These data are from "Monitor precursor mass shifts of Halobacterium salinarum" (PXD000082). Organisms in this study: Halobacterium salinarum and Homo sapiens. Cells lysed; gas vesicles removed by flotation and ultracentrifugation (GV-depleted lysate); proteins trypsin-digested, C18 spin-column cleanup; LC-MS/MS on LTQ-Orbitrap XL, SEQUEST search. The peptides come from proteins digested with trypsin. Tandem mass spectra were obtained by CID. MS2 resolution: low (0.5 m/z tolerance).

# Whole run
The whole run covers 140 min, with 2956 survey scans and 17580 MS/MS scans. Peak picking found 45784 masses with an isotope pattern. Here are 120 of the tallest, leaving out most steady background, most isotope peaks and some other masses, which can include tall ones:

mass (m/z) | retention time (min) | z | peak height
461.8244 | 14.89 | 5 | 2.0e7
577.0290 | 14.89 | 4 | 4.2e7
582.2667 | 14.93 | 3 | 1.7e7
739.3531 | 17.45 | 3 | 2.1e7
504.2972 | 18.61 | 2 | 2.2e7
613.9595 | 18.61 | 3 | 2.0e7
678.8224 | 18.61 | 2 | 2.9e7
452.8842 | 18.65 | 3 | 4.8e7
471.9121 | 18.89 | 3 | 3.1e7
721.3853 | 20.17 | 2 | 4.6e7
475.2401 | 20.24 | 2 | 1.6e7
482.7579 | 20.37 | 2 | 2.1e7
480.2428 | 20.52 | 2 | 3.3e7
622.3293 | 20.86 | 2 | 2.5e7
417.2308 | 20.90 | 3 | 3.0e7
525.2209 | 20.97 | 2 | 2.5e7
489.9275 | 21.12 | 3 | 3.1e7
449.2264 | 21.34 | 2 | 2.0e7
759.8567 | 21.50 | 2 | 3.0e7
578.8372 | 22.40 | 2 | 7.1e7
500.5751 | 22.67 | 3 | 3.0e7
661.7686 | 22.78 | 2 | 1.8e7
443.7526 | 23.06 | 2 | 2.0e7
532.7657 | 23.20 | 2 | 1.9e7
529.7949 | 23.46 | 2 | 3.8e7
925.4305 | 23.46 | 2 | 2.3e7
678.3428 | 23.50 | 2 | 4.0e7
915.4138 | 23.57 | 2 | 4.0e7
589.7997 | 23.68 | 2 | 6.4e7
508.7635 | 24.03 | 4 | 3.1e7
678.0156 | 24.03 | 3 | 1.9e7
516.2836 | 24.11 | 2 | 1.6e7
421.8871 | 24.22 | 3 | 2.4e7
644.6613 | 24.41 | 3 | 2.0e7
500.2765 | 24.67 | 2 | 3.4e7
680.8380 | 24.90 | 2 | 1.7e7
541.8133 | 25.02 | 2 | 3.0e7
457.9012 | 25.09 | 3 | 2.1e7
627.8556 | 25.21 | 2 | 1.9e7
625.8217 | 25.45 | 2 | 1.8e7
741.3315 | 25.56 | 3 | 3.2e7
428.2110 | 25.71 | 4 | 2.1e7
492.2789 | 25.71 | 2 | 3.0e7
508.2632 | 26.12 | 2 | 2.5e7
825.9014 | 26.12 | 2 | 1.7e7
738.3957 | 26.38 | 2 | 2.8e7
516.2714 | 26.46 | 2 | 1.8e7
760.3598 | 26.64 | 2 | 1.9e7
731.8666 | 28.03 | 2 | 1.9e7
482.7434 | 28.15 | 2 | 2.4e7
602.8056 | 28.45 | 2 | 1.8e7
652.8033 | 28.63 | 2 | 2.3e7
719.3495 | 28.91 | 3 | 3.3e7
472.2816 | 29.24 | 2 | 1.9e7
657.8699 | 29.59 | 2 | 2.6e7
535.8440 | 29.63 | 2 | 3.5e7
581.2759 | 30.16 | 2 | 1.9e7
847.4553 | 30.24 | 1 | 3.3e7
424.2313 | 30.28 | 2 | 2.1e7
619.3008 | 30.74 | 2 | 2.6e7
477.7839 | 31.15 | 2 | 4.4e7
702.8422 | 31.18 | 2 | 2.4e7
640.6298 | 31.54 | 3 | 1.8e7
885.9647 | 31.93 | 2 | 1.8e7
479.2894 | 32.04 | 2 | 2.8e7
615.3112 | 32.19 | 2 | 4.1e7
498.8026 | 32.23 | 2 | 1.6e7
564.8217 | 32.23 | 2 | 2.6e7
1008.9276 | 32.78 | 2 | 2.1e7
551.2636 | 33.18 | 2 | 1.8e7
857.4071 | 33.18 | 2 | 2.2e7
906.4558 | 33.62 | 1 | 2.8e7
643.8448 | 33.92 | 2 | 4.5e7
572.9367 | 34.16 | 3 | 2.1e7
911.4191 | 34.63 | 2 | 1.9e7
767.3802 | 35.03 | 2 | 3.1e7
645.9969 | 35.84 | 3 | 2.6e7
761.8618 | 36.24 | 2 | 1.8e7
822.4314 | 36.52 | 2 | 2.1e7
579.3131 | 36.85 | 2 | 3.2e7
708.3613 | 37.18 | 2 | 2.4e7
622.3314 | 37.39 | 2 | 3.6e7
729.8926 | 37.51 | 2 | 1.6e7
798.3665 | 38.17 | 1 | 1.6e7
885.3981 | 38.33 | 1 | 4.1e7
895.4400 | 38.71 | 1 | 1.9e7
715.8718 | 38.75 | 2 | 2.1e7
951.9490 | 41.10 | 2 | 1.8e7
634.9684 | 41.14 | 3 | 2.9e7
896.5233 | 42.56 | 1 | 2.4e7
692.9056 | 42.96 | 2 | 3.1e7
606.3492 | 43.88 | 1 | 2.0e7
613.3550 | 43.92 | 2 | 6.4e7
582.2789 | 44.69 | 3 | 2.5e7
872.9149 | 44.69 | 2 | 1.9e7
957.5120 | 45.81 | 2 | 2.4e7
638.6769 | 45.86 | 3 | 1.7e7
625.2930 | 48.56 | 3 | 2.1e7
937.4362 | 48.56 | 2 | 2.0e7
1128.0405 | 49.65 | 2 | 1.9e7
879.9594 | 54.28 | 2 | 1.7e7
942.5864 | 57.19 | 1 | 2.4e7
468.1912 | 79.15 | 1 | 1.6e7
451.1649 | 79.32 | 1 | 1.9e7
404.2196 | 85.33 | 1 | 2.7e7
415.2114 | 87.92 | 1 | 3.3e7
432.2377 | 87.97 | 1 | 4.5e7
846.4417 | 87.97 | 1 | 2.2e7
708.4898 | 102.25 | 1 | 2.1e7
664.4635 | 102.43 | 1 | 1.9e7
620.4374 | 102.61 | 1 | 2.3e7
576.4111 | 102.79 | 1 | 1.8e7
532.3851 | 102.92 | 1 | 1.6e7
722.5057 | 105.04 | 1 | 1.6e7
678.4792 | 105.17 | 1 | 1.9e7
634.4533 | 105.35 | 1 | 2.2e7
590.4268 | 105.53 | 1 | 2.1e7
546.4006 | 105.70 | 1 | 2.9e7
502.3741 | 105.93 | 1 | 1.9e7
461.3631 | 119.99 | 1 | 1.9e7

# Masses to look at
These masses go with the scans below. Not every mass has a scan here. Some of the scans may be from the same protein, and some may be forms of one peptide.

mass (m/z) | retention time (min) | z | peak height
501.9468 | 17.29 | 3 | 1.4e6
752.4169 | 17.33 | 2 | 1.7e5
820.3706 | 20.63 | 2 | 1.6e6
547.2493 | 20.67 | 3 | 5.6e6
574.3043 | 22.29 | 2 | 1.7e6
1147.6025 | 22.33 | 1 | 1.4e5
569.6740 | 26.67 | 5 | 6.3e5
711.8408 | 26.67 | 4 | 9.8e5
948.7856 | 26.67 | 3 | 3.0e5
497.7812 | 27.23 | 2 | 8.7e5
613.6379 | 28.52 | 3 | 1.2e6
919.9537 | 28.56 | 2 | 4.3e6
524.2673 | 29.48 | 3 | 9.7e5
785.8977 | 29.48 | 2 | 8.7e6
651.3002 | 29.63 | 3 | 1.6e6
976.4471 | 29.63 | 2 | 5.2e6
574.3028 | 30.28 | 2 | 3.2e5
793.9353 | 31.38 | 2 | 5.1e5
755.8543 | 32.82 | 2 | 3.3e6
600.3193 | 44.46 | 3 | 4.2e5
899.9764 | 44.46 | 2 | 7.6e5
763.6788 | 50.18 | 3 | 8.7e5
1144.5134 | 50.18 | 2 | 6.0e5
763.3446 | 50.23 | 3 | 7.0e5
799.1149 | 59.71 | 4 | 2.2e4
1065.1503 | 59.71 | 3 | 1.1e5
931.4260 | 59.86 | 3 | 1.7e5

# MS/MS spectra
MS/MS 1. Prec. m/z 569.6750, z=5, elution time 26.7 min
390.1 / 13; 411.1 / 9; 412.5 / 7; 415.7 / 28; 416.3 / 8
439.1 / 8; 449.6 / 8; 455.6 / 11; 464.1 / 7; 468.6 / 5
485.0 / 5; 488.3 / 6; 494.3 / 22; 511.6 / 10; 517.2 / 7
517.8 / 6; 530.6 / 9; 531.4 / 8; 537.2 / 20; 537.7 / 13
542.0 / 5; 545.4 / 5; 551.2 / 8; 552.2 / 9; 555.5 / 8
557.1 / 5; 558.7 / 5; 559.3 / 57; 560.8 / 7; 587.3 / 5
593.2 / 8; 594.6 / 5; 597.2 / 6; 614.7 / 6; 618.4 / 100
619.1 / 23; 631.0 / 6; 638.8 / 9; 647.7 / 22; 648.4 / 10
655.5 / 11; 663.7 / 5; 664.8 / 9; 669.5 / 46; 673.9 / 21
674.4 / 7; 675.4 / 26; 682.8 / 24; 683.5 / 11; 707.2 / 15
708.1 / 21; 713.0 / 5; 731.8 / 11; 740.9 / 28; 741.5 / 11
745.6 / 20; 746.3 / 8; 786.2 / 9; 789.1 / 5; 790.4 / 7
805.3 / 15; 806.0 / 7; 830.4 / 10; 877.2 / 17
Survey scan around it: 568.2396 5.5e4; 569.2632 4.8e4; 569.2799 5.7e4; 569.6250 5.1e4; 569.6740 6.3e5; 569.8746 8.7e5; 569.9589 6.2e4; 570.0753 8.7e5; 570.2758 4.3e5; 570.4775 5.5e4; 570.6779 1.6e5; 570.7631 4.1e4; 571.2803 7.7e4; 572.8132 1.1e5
Shortlist:
1. AHALAEDLDKETWESDDKPGFVTNR (firm, 99%)
Annotation:
mz,ion
618.4,y11++ or y5-H2O
669.5,y17-H2O+++
740.9,b13++
675.4,y6-H2O or y17+++
682.8,y12++
647.7,b12++
805.3,b14++
390.1,y3
593.2,b6
464.1,b5
790.4,y7

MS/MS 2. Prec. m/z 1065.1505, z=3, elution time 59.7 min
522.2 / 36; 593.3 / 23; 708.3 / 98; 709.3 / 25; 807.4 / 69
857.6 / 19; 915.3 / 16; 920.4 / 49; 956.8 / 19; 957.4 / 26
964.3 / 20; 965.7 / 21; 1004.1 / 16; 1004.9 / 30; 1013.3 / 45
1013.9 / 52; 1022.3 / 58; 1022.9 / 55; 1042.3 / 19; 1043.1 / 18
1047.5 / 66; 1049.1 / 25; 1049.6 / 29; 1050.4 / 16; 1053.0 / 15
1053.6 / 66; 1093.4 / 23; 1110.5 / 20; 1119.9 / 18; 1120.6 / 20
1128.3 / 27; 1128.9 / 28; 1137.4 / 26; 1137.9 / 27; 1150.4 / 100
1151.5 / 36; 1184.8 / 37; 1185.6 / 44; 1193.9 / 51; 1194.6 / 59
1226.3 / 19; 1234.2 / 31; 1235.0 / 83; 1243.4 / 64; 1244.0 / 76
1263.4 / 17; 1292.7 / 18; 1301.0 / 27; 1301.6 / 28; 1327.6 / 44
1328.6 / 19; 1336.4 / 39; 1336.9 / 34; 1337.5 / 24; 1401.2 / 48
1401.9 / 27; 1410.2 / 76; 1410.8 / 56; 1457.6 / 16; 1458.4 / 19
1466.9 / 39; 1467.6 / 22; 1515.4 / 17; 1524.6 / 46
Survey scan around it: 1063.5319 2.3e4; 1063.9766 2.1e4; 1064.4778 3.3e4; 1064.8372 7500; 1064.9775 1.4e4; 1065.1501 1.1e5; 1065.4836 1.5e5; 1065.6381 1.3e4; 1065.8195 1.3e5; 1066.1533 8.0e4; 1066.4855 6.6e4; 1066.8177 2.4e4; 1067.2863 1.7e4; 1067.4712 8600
Shortlist:
1. QAAMEAHEIEGSTDDEDTLTELVDAFLDK (firm, 99%)
Annotation:
mz,ion
1150.4,y10 or b11-NH3
708.3,y6
1244.0,b23++
1410.2,b26++
807.4,y7
1022.3,b19++
1013.9,y18++
1193.9,b22++
920.4,y8
1401.2,b26-H2O++
1524.6,b28++
1327.6,b25-H2O++ or a13
1466.9,b27++
1336.4,b25++
522.2,y4
1049.6,y9
1128.9,b21-NH3++ or b21-H2O++
1137.9,b21++
1301.0,b24++
957.4,b18-NH3++ or b18-H2O++
709.3,y6 13C
593.3,y5
1093.4,b10-NH3
965.7,b18++
1110.5,b10
964.3,b9-NH3
1042.3,y19++
1457.6,b27-H2O++
915.3,b17++

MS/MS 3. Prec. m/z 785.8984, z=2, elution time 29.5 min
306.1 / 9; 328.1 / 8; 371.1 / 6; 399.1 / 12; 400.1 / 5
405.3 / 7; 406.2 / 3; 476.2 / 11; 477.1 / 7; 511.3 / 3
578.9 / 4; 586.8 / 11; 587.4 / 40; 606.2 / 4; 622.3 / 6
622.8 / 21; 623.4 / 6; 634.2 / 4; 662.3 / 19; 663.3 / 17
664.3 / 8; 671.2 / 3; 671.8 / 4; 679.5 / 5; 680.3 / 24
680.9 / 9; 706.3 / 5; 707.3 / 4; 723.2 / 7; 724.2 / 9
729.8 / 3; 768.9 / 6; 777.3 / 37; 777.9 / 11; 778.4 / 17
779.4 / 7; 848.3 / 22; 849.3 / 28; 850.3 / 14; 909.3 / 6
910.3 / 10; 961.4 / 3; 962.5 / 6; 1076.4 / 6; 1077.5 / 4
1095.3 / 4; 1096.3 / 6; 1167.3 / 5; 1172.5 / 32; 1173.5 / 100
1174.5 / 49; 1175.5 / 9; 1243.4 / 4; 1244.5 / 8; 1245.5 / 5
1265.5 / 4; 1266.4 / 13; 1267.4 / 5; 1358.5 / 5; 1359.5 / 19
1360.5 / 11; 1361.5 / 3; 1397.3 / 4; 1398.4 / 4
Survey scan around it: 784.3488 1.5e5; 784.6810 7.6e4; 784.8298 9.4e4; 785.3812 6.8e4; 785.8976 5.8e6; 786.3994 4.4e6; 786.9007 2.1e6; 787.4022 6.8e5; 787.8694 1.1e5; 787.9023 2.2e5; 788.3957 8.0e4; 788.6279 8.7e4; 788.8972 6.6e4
Shortlist:
1. LVDAPNLADGEAVMR (firm, 99%)
Annotation:
mz,ion
777.3,y7
1172.5,y11
680.3,y13++
848.3,y8
662.3,y6
399.1,b4
476.2,y4
586.8,y11++
306.1,y2
328.1,b3
723.2,b7
405.3,y3
371.1,a4
909.3,b9
622.3,y12++
706.3,b7-NH3
1358.5,y13
1243.4,y12
1265.5,b13
1095.3,b11
961.4,y9

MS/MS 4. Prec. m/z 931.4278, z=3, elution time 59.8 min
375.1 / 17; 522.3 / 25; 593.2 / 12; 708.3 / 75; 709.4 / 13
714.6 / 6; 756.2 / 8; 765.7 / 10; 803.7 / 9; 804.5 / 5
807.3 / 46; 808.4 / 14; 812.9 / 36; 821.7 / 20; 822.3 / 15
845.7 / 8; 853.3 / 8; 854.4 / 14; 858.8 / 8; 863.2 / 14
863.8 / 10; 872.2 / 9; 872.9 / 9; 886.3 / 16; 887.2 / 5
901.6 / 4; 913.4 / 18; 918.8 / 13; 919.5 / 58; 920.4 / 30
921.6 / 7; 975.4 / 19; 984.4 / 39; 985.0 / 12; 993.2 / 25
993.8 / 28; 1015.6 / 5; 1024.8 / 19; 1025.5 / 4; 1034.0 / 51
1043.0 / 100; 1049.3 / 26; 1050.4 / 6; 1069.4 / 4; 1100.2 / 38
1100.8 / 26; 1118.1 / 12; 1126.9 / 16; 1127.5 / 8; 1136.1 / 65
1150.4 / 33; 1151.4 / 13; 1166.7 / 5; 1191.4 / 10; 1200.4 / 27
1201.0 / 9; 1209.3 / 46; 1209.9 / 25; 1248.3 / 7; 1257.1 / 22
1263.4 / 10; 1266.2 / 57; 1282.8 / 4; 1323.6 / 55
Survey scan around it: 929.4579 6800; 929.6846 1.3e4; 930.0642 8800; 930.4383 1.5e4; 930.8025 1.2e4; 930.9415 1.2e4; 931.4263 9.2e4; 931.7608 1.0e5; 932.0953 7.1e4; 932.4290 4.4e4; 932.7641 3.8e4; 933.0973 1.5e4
Against scan 2, the neutral mass is about 401.17 Da lighter. Recurring here: that scan's y4, y5, y6, y7, y8 and y9. Shifted by that mass, divided by the ion's charge: scan 2's b17++ to 714.6 (b13++ here), b19++ to 821.7 (b15++ here), b22++ to 993.8 (b18++ here), b23++ to 1043.0 (b19++ here), b24++ to 1100.2 (b20++ here).
Shortlist:
1. EAHEIEGSTDDEDTLTELVDAFLDK (firm, 99%)
Annotation:
mz,ion
1043.0,b19++
708.3,y6
1136.1,b21++
1266.2,b23++
1323.6,b24++
1209.3,b22++
807.3,y7
984.4,b18-H2O++
1100.2,b20++
812.9,b15-H2O++
1150.4,y10
920.4,y8
993.8,b18++
1049.3,y9
522.3,y4
1257.1,b23-H2O++
821.7,b15++
375.1,y3
1126.9,b21-H2O++
863.2,b16-H2O++
808.4,y7 13C
709.4,y6 13C
1151.4,y10 13C
593.2,y5
765.7,b14++
872.2,b16++
756.2,b14-H2O++
853.3,b8
921.6,y8 13C
714.6,b13++
1050.4,y9 13C
1069.4,b10

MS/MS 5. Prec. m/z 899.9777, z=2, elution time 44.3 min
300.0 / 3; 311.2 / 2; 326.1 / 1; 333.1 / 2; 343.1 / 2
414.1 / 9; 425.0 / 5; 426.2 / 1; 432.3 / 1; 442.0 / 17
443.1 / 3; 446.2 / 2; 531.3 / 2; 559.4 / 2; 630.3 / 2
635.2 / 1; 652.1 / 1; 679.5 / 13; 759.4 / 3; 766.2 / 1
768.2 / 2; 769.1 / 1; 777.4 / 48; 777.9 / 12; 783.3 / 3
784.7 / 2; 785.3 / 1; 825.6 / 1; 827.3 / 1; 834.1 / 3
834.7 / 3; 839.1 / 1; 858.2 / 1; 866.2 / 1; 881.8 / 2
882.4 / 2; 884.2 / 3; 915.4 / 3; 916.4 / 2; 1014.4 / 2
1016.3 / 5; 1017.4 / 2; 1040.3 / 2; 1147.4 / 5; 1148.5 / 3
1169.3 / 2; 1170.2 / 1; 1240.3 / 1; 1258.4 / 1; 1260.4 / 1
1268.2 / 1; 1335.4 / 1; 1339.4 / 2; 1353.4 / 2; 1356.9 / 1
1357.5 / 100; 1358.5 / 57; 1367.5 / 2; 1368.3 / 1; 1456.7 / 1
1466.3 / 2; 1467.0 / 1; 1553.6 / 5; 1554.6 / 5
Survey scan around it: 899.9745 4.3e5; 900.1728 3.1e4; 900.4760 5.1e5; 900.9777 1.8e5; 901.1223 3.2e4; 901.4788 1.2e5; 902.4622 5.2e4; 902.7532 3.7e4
Shortlist:
1. MNPVPIMTGVEVVVGEK (firm, 99%)
Annotation:
mz,ion
1357.5,y13
1358.5,y13 13C
777.4,y15++
442.0,b4
679.5,y13++
414.1,a4 or y4-H2O
1553.6,y15
1554.6,y15 13C
1016.3,y10
1147.4,y11
425.0,b4-NH3
915.4,y9
1148.5,y11 13C
443.1,b4 13C
884.2,b8
783.3,b7
834.1,y16++
759.4,y7
1367.5,b13
343.1,b3
916.4,y9 13C
1017.4,y10 13C
426.2,b4-NH3 13C
1368.3,b13 13C

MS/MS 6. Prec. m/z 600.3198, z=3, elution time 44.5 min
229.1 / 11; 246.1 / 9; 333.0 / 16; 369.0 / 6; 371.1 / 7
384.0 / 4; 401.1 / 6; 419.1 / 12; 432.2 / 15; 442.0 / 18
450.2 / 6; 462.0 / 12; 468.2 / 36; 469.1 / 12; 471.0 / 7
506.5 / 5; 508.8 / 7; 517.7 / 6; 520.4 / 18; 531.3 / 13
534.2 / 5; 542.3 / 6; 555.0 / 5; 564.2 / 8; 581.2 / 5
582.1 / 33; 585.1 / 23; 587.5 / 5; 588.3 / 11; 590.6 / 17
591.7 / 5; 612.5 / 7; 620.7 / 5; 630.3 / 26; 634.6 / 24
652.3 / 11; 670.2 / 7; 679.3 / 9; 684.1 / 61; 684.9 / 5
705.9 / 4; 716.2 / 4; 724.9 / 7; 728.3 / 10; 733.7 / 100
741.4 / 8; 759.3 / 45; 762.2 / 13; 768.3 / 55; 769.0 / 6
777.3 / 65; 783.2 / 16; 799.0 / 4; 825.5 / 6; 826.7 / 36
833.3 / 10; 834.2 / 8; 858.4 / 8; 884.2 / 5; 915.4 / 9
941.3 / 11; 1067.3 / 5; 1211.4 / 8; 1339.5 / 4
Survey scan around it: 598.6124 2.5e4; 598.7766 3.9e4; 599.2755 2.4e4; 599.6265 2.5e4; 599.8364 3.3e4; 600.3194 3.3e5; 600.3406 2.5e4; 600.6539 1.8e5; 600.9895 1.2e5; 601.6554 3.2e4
The same neutral mass as scan 5, in a different charge state and at about the same time. Shared peaks include that scan's b4, b7, b8, y7, y9, y13++ and y15++.
Shortlist:
1. MNPVPIMTGVEVVVGEK (firm, 99%)
Annotation:
mz,ion
733.7,b14++
777.3,y15++
684.1,b13++
768.3,y15-H2O++
759.3,y7
826.7,b16++
630.3,y6
634.6,b12++
585.1,b11++
442.0,b4
333.0,y3
783.2,b7
432.2,y4
762.2,b15++
531.3,y5
941.3,b9
652.3,b6
229.1,b2-NH3
246.1,b2
679.3,y13++
915.4,y9
858.4,y8
741.4,y7-H2O
508.8,y10++
724.9,b14-H2O++
670.2,y13-H2O++
825.5,y16-H2O++
884.2,b8

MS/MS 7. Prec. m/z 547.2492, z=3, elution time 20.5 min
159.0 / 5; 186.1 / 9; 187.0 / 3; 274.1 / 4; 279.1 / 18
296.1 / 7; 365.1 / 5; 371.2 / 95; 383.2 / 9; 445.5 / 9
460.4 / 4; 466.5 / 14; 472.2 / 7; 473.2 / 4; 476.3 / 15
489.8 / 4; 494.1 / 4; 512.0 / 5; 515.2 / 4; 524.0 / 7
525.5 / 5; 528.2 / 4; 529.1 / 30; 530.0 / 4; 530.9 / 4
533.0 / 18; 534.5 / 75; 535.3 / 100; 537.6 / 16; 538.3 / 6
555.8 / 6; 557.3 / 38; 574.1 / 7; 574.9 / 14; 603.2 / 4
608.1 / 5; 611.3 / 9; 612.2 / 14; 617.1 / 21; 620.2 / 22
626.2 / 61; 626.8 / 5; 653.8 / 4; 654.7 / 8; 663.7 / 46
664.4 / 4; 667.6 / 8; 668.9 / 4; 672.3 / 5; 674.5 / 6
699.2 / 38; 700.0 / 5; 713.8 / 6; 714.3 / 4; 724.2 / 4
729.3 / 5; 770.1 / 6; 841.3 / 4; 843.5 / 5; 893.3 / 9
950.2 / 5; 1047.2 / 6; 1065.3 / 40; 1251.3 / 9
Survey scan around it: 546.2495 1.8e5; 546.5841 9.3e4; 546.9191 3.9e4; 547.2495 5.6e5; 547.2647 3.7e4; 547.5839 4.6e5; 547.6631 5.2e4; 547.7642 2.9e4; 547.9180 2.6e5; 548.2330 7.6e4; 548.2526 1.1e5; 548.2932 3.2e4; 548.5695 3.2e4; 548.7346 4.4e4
Shortlist:
1. EIASEHEDGDWPVR (firm, 99%)
Annotation:
mz,ion
371.2,y3
626.2,b11-H2O++
663.7,y11++
557.3,y4
699.2,y12++
620.2,y10++
279.1,y4++
466.5,y12+++
893.3,b8-H2O
611.3,y10-H2O++
383.2,b4-H2O
186.1,y3++
654.7,y11-H2O++
555.8,y9++
672.3,y5
729.3,y6
159.0,imm(W)
274.1,y2

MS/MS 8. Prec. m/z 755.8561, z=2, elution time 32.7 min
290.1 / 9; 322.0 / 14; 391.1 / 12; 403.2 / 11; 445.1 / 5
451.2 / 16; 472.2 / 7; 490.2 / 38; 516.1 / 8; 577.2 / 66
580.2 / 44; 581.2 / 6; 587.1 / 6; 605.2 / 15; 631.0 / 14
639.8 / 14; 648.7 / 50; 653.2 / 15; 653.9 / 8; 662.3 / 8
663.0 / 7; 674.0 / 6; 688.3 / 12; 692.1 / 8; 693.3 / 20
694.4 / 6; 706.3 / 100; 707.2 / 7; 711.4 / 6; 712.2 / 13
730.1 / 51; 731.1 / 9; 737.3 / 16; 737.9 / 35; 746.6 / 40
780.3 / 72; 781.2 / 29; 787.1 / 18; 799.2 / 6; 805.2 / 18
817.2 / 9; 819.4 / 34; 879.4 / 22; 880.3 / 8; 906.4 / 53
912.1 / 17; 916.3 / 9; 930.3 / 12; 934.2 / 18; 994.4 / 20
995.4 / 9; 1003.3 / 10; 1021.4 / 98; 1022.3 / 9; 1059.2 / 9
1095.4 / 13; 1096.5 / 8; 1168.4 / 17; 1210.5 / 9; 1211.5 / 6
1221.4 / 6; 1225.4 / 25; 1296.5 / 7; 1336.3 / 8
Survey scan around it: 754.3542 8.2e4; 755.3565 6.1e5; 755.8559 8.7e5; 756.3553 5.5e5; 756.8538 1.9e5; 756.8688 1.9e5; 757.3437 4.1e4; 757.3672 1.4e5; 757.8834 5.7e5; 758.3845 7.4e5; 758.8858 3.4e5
Shortlist:
1. VDAGFDSIESSLDR (firm, 99%)
Annotation:
mz,ion
706.3,y6
1021.4,y9
577.2,y5
906.4,y8
648.7,y12++
746.6,parent-H2O++
490.2,y4 or b5
819.4,y7
1225.4,y11
805.2,b8
934.2,b9
1168.4,y10
605.2,b6
688.3,y6-H2O
403.2,y3
1003.3,b10-H2O or y9-H2O
1022.3,y9 13C
916.3,b9-H2O
290.1,y2
692.1,b7
1296.5,y12
707.2,y6 13C
587.1,b6-H2O
1221.4,b12

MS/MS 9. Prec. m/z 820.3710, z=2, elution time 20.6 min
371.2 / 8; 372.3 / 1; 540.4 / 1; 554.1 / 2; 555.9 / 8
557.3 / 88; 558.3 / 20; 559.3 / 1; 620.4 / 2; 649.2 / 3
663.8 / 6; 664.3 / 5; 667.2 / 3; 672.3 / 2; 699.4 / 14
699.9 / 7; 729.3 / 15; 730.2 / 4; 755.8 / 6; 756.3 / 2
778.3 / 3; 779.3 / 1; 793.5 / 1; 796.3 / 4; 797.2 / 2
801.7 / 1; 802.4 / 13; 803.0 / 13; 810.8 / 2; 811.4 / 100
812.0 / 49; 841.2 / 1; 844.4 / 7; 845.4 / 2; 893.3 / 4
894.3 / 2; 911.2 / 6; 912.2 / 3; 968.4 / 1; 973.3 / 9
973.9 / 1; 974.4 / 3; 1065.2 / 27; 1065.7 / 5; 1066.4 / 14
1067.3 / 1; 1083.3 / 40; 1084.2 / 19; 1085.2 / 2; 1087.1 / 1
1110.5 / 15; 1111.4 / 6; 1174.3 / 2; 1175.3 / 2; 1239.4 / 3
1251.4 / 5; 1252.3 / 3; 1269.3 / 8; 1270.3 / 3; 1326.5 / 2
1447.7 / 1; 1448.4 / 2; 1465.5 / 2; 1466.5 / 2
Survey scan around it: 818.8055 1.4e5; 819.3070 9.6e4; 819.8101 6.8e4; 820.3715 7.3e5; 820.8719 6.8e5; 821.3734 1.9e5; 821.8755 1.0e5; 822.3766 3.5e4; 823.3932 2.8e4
Same neutral mass as scan 7, in a different charge state and at about the same time. The peaks in common include scan 7's y3, y4, y5, y6, y9++, y11++ and y12++.
Shortlist:
1. EIASEHEDGDWPVR (firm, 99%)
Annotation:
mz,ion
811.4,parent-H2O++
557.3,y4
1083.3,b10
558.3,y4 13C
1084.2,b10 13C
729.3,y6
1110.5,y9
699.4,y12++
973.3,y8
371.2,y3
555.9,y9++
844.4,y7
1111.4,y9 13C
663.8,y11++
755.8,y13++
911.2,b8
1251.4,b11-H2O
893.3,b8-H2O
730.2,y6 13C
796.3,b7
667.2,b6
1252.3,b11-H2O 13C
912.2,b8 13C
1239.4,y10
649.2,b6-H2O
778.3,b7-H2O
1465.5,b13
845.4,y7 13C
894.3,b8-H2O 13C
1326.5,y11
1466.5,b13 13C
672.3,y5
797.2,b7 13C
372.3,y3 13C
968.4,b9

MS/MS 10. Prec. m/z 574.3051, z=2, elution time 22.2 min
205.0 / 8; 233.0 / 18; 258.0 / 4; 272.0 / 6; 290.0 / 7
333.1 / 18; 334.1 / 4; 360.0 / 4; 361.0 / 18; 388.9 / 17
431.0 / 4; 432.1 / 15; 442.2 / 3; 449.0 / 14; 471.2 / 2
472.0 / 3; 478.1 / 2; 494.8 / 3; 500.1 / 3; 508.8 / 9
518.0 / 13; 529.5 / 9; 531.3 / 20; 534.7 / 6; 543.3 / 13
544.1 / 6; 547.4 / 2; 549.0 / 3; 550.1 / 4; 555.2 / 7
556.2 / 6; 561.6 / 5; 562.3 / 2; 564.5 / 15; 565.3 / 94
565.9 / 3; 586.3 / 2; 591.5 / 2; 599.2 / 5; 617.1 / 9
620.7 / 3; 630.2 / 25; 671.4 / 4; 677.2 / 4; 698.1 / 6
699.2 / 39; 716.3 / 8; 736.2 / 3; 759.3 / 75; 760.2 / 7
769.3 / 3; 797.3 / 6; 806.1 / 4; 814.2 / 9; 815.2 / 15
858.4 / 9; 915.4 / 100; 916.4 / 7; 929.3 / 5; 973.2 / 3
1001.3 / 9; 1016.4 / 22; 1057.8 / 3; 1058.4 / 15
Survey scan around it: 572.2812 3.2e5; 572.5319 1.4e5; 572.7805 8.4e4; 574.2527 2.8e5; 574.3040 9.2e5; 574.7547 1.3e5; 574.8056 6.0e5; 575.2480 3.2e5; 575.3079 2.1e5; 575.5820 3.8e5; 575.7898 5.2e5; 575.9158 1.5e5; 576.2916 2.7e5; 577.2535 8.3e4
Against scan 6, this peptide measures about 651.34 Da lighter. Recurring here: scan 6's y3, y4, y5, y6, y7, y8, y9 and y10++. Moved by the same mass: scan 6's b8 to 233.0 (b2 here), b9 to 290.0 (b3 here).
Shortlist:
1. MTGVEVVVGEK (firm, 99%)
Annotation:
mz,ion
915.4,y9
565.3,parent-H2O++
759.3,y7
630.2,y6
1016.4,y10
531.3,y5
333.1,y3
361.0,a4
233.0,b2
388.9,b4
432.1,y4
815.2,b8
518.0,b5
617.1,b6
508.8,y10++
858.4,y8
1001.3,b10
205.0,a2
716.3,b7
916.4,y9 13C
760.2,y7 13C
290.0,b3
698.1,b7-H2O
272.0,b3-H2O
797.3,b8-H2O
599.2,b6-H2O
258.0,y2-H2O
500.1,b5-H2O

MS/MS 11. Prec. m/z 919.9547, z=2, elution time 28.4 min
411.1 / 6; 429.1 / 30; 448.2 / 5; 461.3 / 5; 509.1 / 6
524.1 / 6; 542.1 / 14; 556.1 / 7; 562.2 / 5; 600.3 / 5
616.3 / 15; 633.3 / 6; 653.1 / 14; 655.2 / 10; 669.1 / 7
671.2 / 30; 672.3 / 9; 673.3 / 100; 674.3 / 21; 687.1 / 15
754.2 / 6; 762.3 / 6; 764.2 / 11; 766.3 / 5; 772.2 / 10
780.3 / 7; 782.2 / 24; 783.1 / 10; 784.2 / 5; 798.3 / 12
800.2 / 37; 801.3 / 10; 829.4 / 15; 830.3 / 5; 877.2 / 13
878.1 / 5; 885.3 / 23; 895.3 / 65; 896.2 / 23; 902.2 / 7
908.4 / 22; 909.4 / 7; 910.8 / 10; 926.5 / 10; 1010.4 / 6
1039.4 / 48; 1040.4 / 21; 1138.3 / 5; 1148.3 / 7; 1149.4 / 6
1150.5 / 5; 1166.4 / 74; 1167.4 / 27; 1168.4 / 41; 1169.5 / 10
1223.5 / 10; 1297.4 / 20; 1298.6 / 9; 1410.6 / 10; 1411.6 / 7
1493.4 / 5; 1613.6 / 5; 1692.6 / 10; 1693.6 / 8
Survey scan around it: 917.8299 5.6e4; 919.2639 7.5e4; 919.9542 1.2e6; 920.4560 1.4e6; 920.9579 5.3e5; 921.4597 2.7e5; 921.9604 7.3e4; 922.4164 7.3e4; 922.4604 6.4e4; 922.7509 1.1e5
Shortlist:
1. PESDLEELPGVGPATAEK (firm, 99%)
Annotation:
mz,ion
673.3,y7
1166.4,b11
895.3,b8-H2O
1039.4,y11
1168.4,y12
800.2,b7
671.2,b6
429.1,b4
1167.4,b11 13C
782.2,b7-H2O
896.2,b8-H2O 13C
885.3,a8
908.4,y10-H2O
1040.4,y11 13C
674.3,y7 13C
1297.4,y13
616.3,y6
829.4,y9
653.1,b6-H2O
542.1,b5
1223.5,b12
772.2,y8 or a7
1169.5,y12 13C
783.1,b7-H2O 13C
655.2,y7-H2O
1410.6,y14
801.3,b7 13C
1692.6,b17
910.8,parent-H2O++
926.5,y10
672.3,b6 13C
1298.6,y13 13C
1693.6,b17 13C
1148.3,b11-H2O
1411.6,y14 13C
1149.4,b11-H2O 13C
411.1,b4-H2O
524.1,b5-H2O
1010.4,b9
830.3,y9 13C
448.2,y4

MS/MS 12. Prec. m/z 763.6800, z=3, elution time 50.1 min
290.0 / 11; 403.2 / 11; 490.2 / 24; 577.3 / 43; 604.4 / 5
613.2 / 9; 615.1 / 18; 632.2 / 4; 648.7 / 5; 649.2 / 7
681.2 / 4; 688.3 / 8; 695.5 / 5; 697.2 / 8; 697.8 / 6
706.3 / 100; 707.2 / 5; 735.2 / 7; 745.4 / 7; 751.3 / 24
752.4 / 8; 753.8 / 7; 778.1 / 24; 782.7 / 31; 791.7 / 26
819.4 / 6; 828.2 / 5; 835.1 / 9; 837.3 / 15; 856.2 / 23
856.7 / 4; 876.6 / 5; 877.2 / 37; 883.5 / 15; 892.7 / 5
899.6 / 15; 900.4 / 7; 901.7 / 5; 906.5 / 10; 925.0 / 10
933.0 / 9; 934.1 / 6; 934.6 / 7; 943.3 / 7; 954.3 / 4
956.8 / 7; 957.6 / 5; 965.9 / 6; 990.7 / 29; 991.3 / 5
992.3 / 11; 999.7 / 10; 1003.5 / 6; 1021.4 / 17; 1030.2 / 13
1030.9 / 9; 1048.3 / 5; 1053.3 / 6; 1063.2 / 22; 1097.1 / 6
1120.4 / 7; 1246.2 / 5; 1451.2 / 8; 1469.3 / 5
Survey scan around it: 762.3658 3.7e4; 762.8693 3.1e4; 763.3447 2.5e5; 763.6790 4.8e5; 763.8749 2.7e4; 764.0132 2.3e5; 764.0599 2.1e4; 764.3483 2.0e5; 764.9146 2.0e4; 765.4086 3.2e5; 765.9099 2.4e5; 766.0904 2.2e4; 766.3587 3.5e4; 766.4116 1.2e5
Shortlist:
1. DIEQEYVDAGFDSIESSLDR at M+1 (firm, 99%)
Annotation:
mz,ion
706.3,y6 or y13++
577.3,y5
877.2,b7
782.7,b14-H2O++
791.7,b14++
778.1,b6
490.2,y4
856.2,b15++
1063.2,b9
615.1,b5
1021.4,y9
899.6,b16++
837.3,y15++
1030.2,y18++
290.0,y2
992.3,b8
403.2,y3
906.5,y8
999.7,b18++
613.2,y11++
697.2,y13-H2O++
688.3,y6-H2O
943.3,b17++
956.8,y17-H2O++
735.2,b13++
1120.4,b10
819.4,y7
965.9,y17++
1003.5,y9-H2O
901.7,y16++
828.2,y15-H2O++
648.7,y12++
604.4,y11-H2O++

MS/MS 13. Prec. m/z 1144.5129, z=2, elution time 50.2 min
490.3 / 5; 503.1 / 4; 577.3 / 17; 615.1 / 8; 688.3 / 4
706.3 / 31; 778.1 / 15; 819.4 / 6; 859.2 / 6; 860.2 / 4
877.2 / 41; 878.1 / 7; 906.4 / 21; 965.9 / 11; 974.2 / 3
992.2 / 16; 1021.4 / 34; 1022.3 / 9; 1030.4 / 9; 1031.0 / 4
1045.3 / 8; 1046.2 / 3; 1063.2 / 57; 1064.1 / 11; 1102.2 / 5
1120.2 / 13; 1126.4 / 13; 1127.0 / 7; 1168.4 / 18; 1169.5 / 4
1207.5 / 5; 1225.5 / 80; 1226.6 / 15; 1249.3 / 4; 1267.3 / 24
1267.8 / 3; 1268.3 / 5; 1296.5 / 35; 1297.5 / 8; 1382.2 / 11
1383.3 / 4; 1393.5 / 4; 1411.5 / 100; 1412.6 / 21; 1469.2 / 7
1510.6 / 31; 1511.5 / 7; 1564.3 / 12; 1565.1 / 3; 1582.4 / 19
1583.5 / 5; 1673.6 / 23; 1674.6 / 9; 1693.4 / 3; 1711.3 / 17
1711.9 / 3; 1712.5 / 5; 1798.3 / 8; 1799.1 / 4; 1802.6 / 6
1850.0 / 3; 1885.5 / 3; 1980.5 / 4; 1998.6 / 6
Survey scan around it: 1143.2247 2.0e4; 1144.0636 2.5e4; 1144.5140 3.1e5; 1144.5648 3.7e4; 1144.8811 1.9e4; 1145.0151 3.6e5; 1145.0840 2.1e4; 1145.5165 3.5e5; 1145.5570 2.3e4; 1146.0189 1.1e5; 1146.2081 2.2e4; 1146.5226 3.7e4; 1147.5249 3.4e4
Against scan 8, the neutral mass is about 777.31 Da heavier. The peaks in common include scan 8's y5, y7, y8, y9, y10, y11 and y12. Shifted by that mass: that scan's b8 to 1582.4 (b14 here), b12 to 1998.6 (b18 here).
Shortlist:
1. DIEQEYVDAGFDSIESSLDR (firm, 99%)
Annotation:
mz,ion
1411.5,y13
1225.5,y11
1063.2,b9
877.2,b7
1296.5,y12
1021.4,y9
1510.6,y14
706.3,y6 or y13++
1267.3,b11
1673.6,y15
1412.6,y13 13C
906.4,y8
1582.4,b14
1168.4,y10
577.3,y5
992.2,b8
778.1,b6
1226.6,y11 13C
1120.2,b10
1064.1,b9 13C
965.9,y17++
1674.6,y15 13C
1030.4,y18++
1022.3,y9 13C
1045.3,b9-H2O
1297.5,y12 13C
615.1,b5
878.1,b7 13C
1511.5,y14 13C
1998.6,b18
819.4,y7
859.2,b7-H2O
1802.6,y16
1583.5,b14 13C
1207.5,y11-H2O
490.3,y4
1102.2,b10-H2O
1169.5,y10 13C
1249.3,b11-H2O
1393.5,y13-H2O
688.3,y6-H2O
1885.5,b17
974.2,b8-H2O
1693.4,b15-H2O

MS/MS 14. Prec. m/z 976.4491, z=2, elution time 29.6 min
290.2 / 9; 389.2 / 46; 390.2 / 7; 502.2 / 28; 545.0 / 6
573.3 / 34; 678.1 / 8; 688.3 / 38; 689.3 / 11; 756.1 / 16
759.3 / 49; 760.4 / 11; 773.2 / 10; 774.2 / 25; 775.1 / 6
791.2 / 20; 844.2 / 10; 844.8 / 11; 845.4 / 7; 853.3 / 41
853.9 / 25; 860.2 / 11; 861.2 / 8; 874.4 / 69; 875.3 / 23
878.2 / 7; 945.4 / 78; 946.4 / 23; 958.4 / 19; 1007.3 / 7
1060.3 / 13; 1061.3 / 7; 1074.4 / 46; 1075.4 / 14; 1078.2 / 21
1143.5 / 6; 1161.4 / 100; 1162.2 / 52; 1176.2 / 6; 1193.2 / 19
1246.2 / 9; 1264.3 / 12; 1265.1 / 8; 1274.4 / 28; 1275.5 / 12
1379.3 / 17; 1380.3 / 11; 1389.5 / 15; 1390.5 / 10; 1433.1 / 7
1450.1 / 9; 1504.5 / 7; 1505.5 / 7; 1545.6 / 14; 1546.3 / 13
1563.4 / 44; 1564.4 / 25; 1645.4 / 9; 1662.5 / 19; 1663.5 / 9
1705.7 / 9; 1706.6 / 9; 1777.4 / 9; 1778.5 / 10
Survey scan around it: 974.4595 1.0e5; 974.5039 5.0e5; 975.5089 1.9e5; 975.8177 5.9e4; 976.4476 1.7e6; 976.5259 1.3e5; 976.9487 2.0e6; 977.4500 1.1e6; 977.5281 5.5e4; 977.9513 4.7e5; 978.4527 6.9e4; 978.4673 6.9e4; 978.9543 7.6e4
Shortlist:
1. FVSNDDLSEADADAIVDR (firm, 99%)
Annotation:
mz,ion
1161.4,y11
945.4,y9
874.4,y8
1162.2,y11 13C
759.3,y7
389.2,y3
1074.4,y10
1563.4,b15
853.3,y16++
688.3,y6
573.3,y5
1274.4,y12
502.2,y4
1564.4,b15 13C
774.2,b7-NH3
875.3,y8 13C
946.4,y9 13C
1078.2,b10
791.2,b7
1193.2,b11
1662.5,b16
1379.3,b13
1389.5,y13
1545.6,b15-H2O
1075.4,y10 13C
1060.3,b10-H2O
1264.3,b12
1275.5,y12 13C
1380.3,b13 13C
760.4,y7 13C
860.2,b8-H2O
689.3,y6 13C
1390.5,y13 13C
773.2,b7-H2O
1705.7,y16
1663.5,b16 13C
290.2,y2
1706.6,y16 13C
678.1,b6
1265.1,b12 13C
1504.5,y14
878.2,b8
1007.3,b9
390.2,y3 13C
1505.5,y14 13C
1143.5,y11-H2O
1176.2,b11-NH3
545.0,b5-H2O
775.1,b7-NH3 13C

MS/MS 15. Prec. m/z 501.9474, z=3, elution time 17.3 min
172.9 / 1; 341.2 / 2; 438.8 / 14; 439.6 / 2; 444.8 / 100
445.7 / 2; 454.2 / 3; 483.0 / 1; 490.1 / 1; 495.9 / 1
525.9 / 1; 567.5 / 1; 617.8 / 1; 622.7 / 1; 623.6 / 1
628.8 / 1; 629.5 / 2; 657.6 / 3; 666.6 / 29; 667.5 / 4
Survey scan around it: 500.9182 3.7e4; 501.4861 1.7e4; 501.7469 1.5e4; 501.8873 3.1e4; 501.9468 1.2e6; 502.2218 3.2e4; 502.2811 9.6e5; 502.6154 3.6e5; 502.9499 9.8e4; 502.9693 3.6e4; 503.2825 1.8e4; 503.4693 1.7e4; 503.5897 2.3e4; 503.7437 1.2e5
Shortlist:
1. GDPTKPIGGNILGHK (good, 90%)
Annotation:
mz,ion
444.8,y13+++
666.6,y13++
438.8,y13-H2O+++
454.2,y4
657.6,y13-H2O++

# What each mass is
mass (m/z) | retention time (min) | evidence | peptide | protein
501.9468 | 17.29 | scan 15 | GDPTKPIGGNILGHK | radA
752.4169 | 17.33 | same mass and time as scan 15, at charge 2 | GDPTKPIGGNILGHK | radA
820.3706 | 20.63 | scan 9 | EIASEHEDGDWPVR | radA
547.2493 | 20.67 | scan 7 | EIASEHEDGDWPVR | radA
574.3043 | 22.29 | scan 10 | MTGVEVVVGEK | hbd1
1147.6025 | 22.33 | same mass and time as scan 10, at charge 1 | MTGVEVVVGEK | hbd1
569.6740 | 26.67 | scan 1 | AHALAEDLDKETWESDDKPGFVTNR | hbd1
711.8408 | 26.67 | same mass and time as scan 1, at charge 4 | AHALAEDLDKETWESDDKPGFVTNR | hbd1
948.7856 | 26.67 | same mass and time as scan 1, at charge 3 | AHALAEDLDKETWESDDKPGFVTNR | hbd1
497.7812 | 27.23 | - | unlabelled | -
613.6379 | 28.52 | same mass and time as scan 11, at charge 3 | PESDLEELPGVGPATAEK | radA
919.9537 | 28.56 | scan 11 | PESDLEELPGVGPATAEK | radA
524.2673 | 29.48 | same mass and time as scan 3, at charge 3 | LVDAPNLADGEAVMR | radA
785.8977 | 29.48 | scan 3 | LVDAPNLADGEAVMR | radA
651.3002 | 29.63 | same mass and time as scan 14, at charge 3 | FVSNDDLSEADADAIVDR | hbd1
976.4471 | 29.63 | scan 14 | FVSNDDLSEADADAIVDR | hbd1
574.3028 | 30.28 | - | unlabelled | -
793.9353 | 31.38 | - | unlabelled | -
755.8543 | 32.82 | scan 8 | VDAGFDSIESSLDR | hbd1
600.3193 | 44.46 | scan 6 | MNPVPIMTGVEVVVGEK | hbd1
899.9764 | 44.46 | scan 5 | MNPVPIMTGVEVVVGEK | hbd1
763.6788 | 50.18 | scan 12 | DIEQEYVDAGFDSIESSLDR at M+1 | hbd1
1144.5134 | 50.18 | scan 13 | DIEQEYVDAGFDSIESSLDR | hbd1
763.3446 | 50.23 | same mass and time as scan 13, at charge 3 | DIEQEYVDAGFDSIESSLDR | hbd1
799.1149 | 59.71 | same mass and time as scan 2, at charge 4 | QAAMEAHEIEGSTDDEDTLTELVDAFLDK | radA
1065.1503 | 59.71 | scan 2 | QAAMEAHEIEGSTDDEDTLTELVDAFLDK | radA
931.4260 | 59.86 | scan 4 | EAHEIEGSTDDEDTLTELVDAFLDK | radA

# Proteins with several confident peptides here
- Scans 1, 5, 6, 8, 10, 12, 13 and 14: 6 peptides of 3-hydroxyacyl-CoA dehydrogenase (hbd1, Q9HRI4). These scans cover residues 37-74, 146-162 and 171-195 of its 286 residues.
- Scans 2, 3, 4, 7, 9, 11 and 15: 6 peptides of DNA repair and recombination protein RadA (radA, Q9HMM4). These scans cover residues 2-19, 164-192, 213-226, 287-301 and 320-334 of its 343 residues.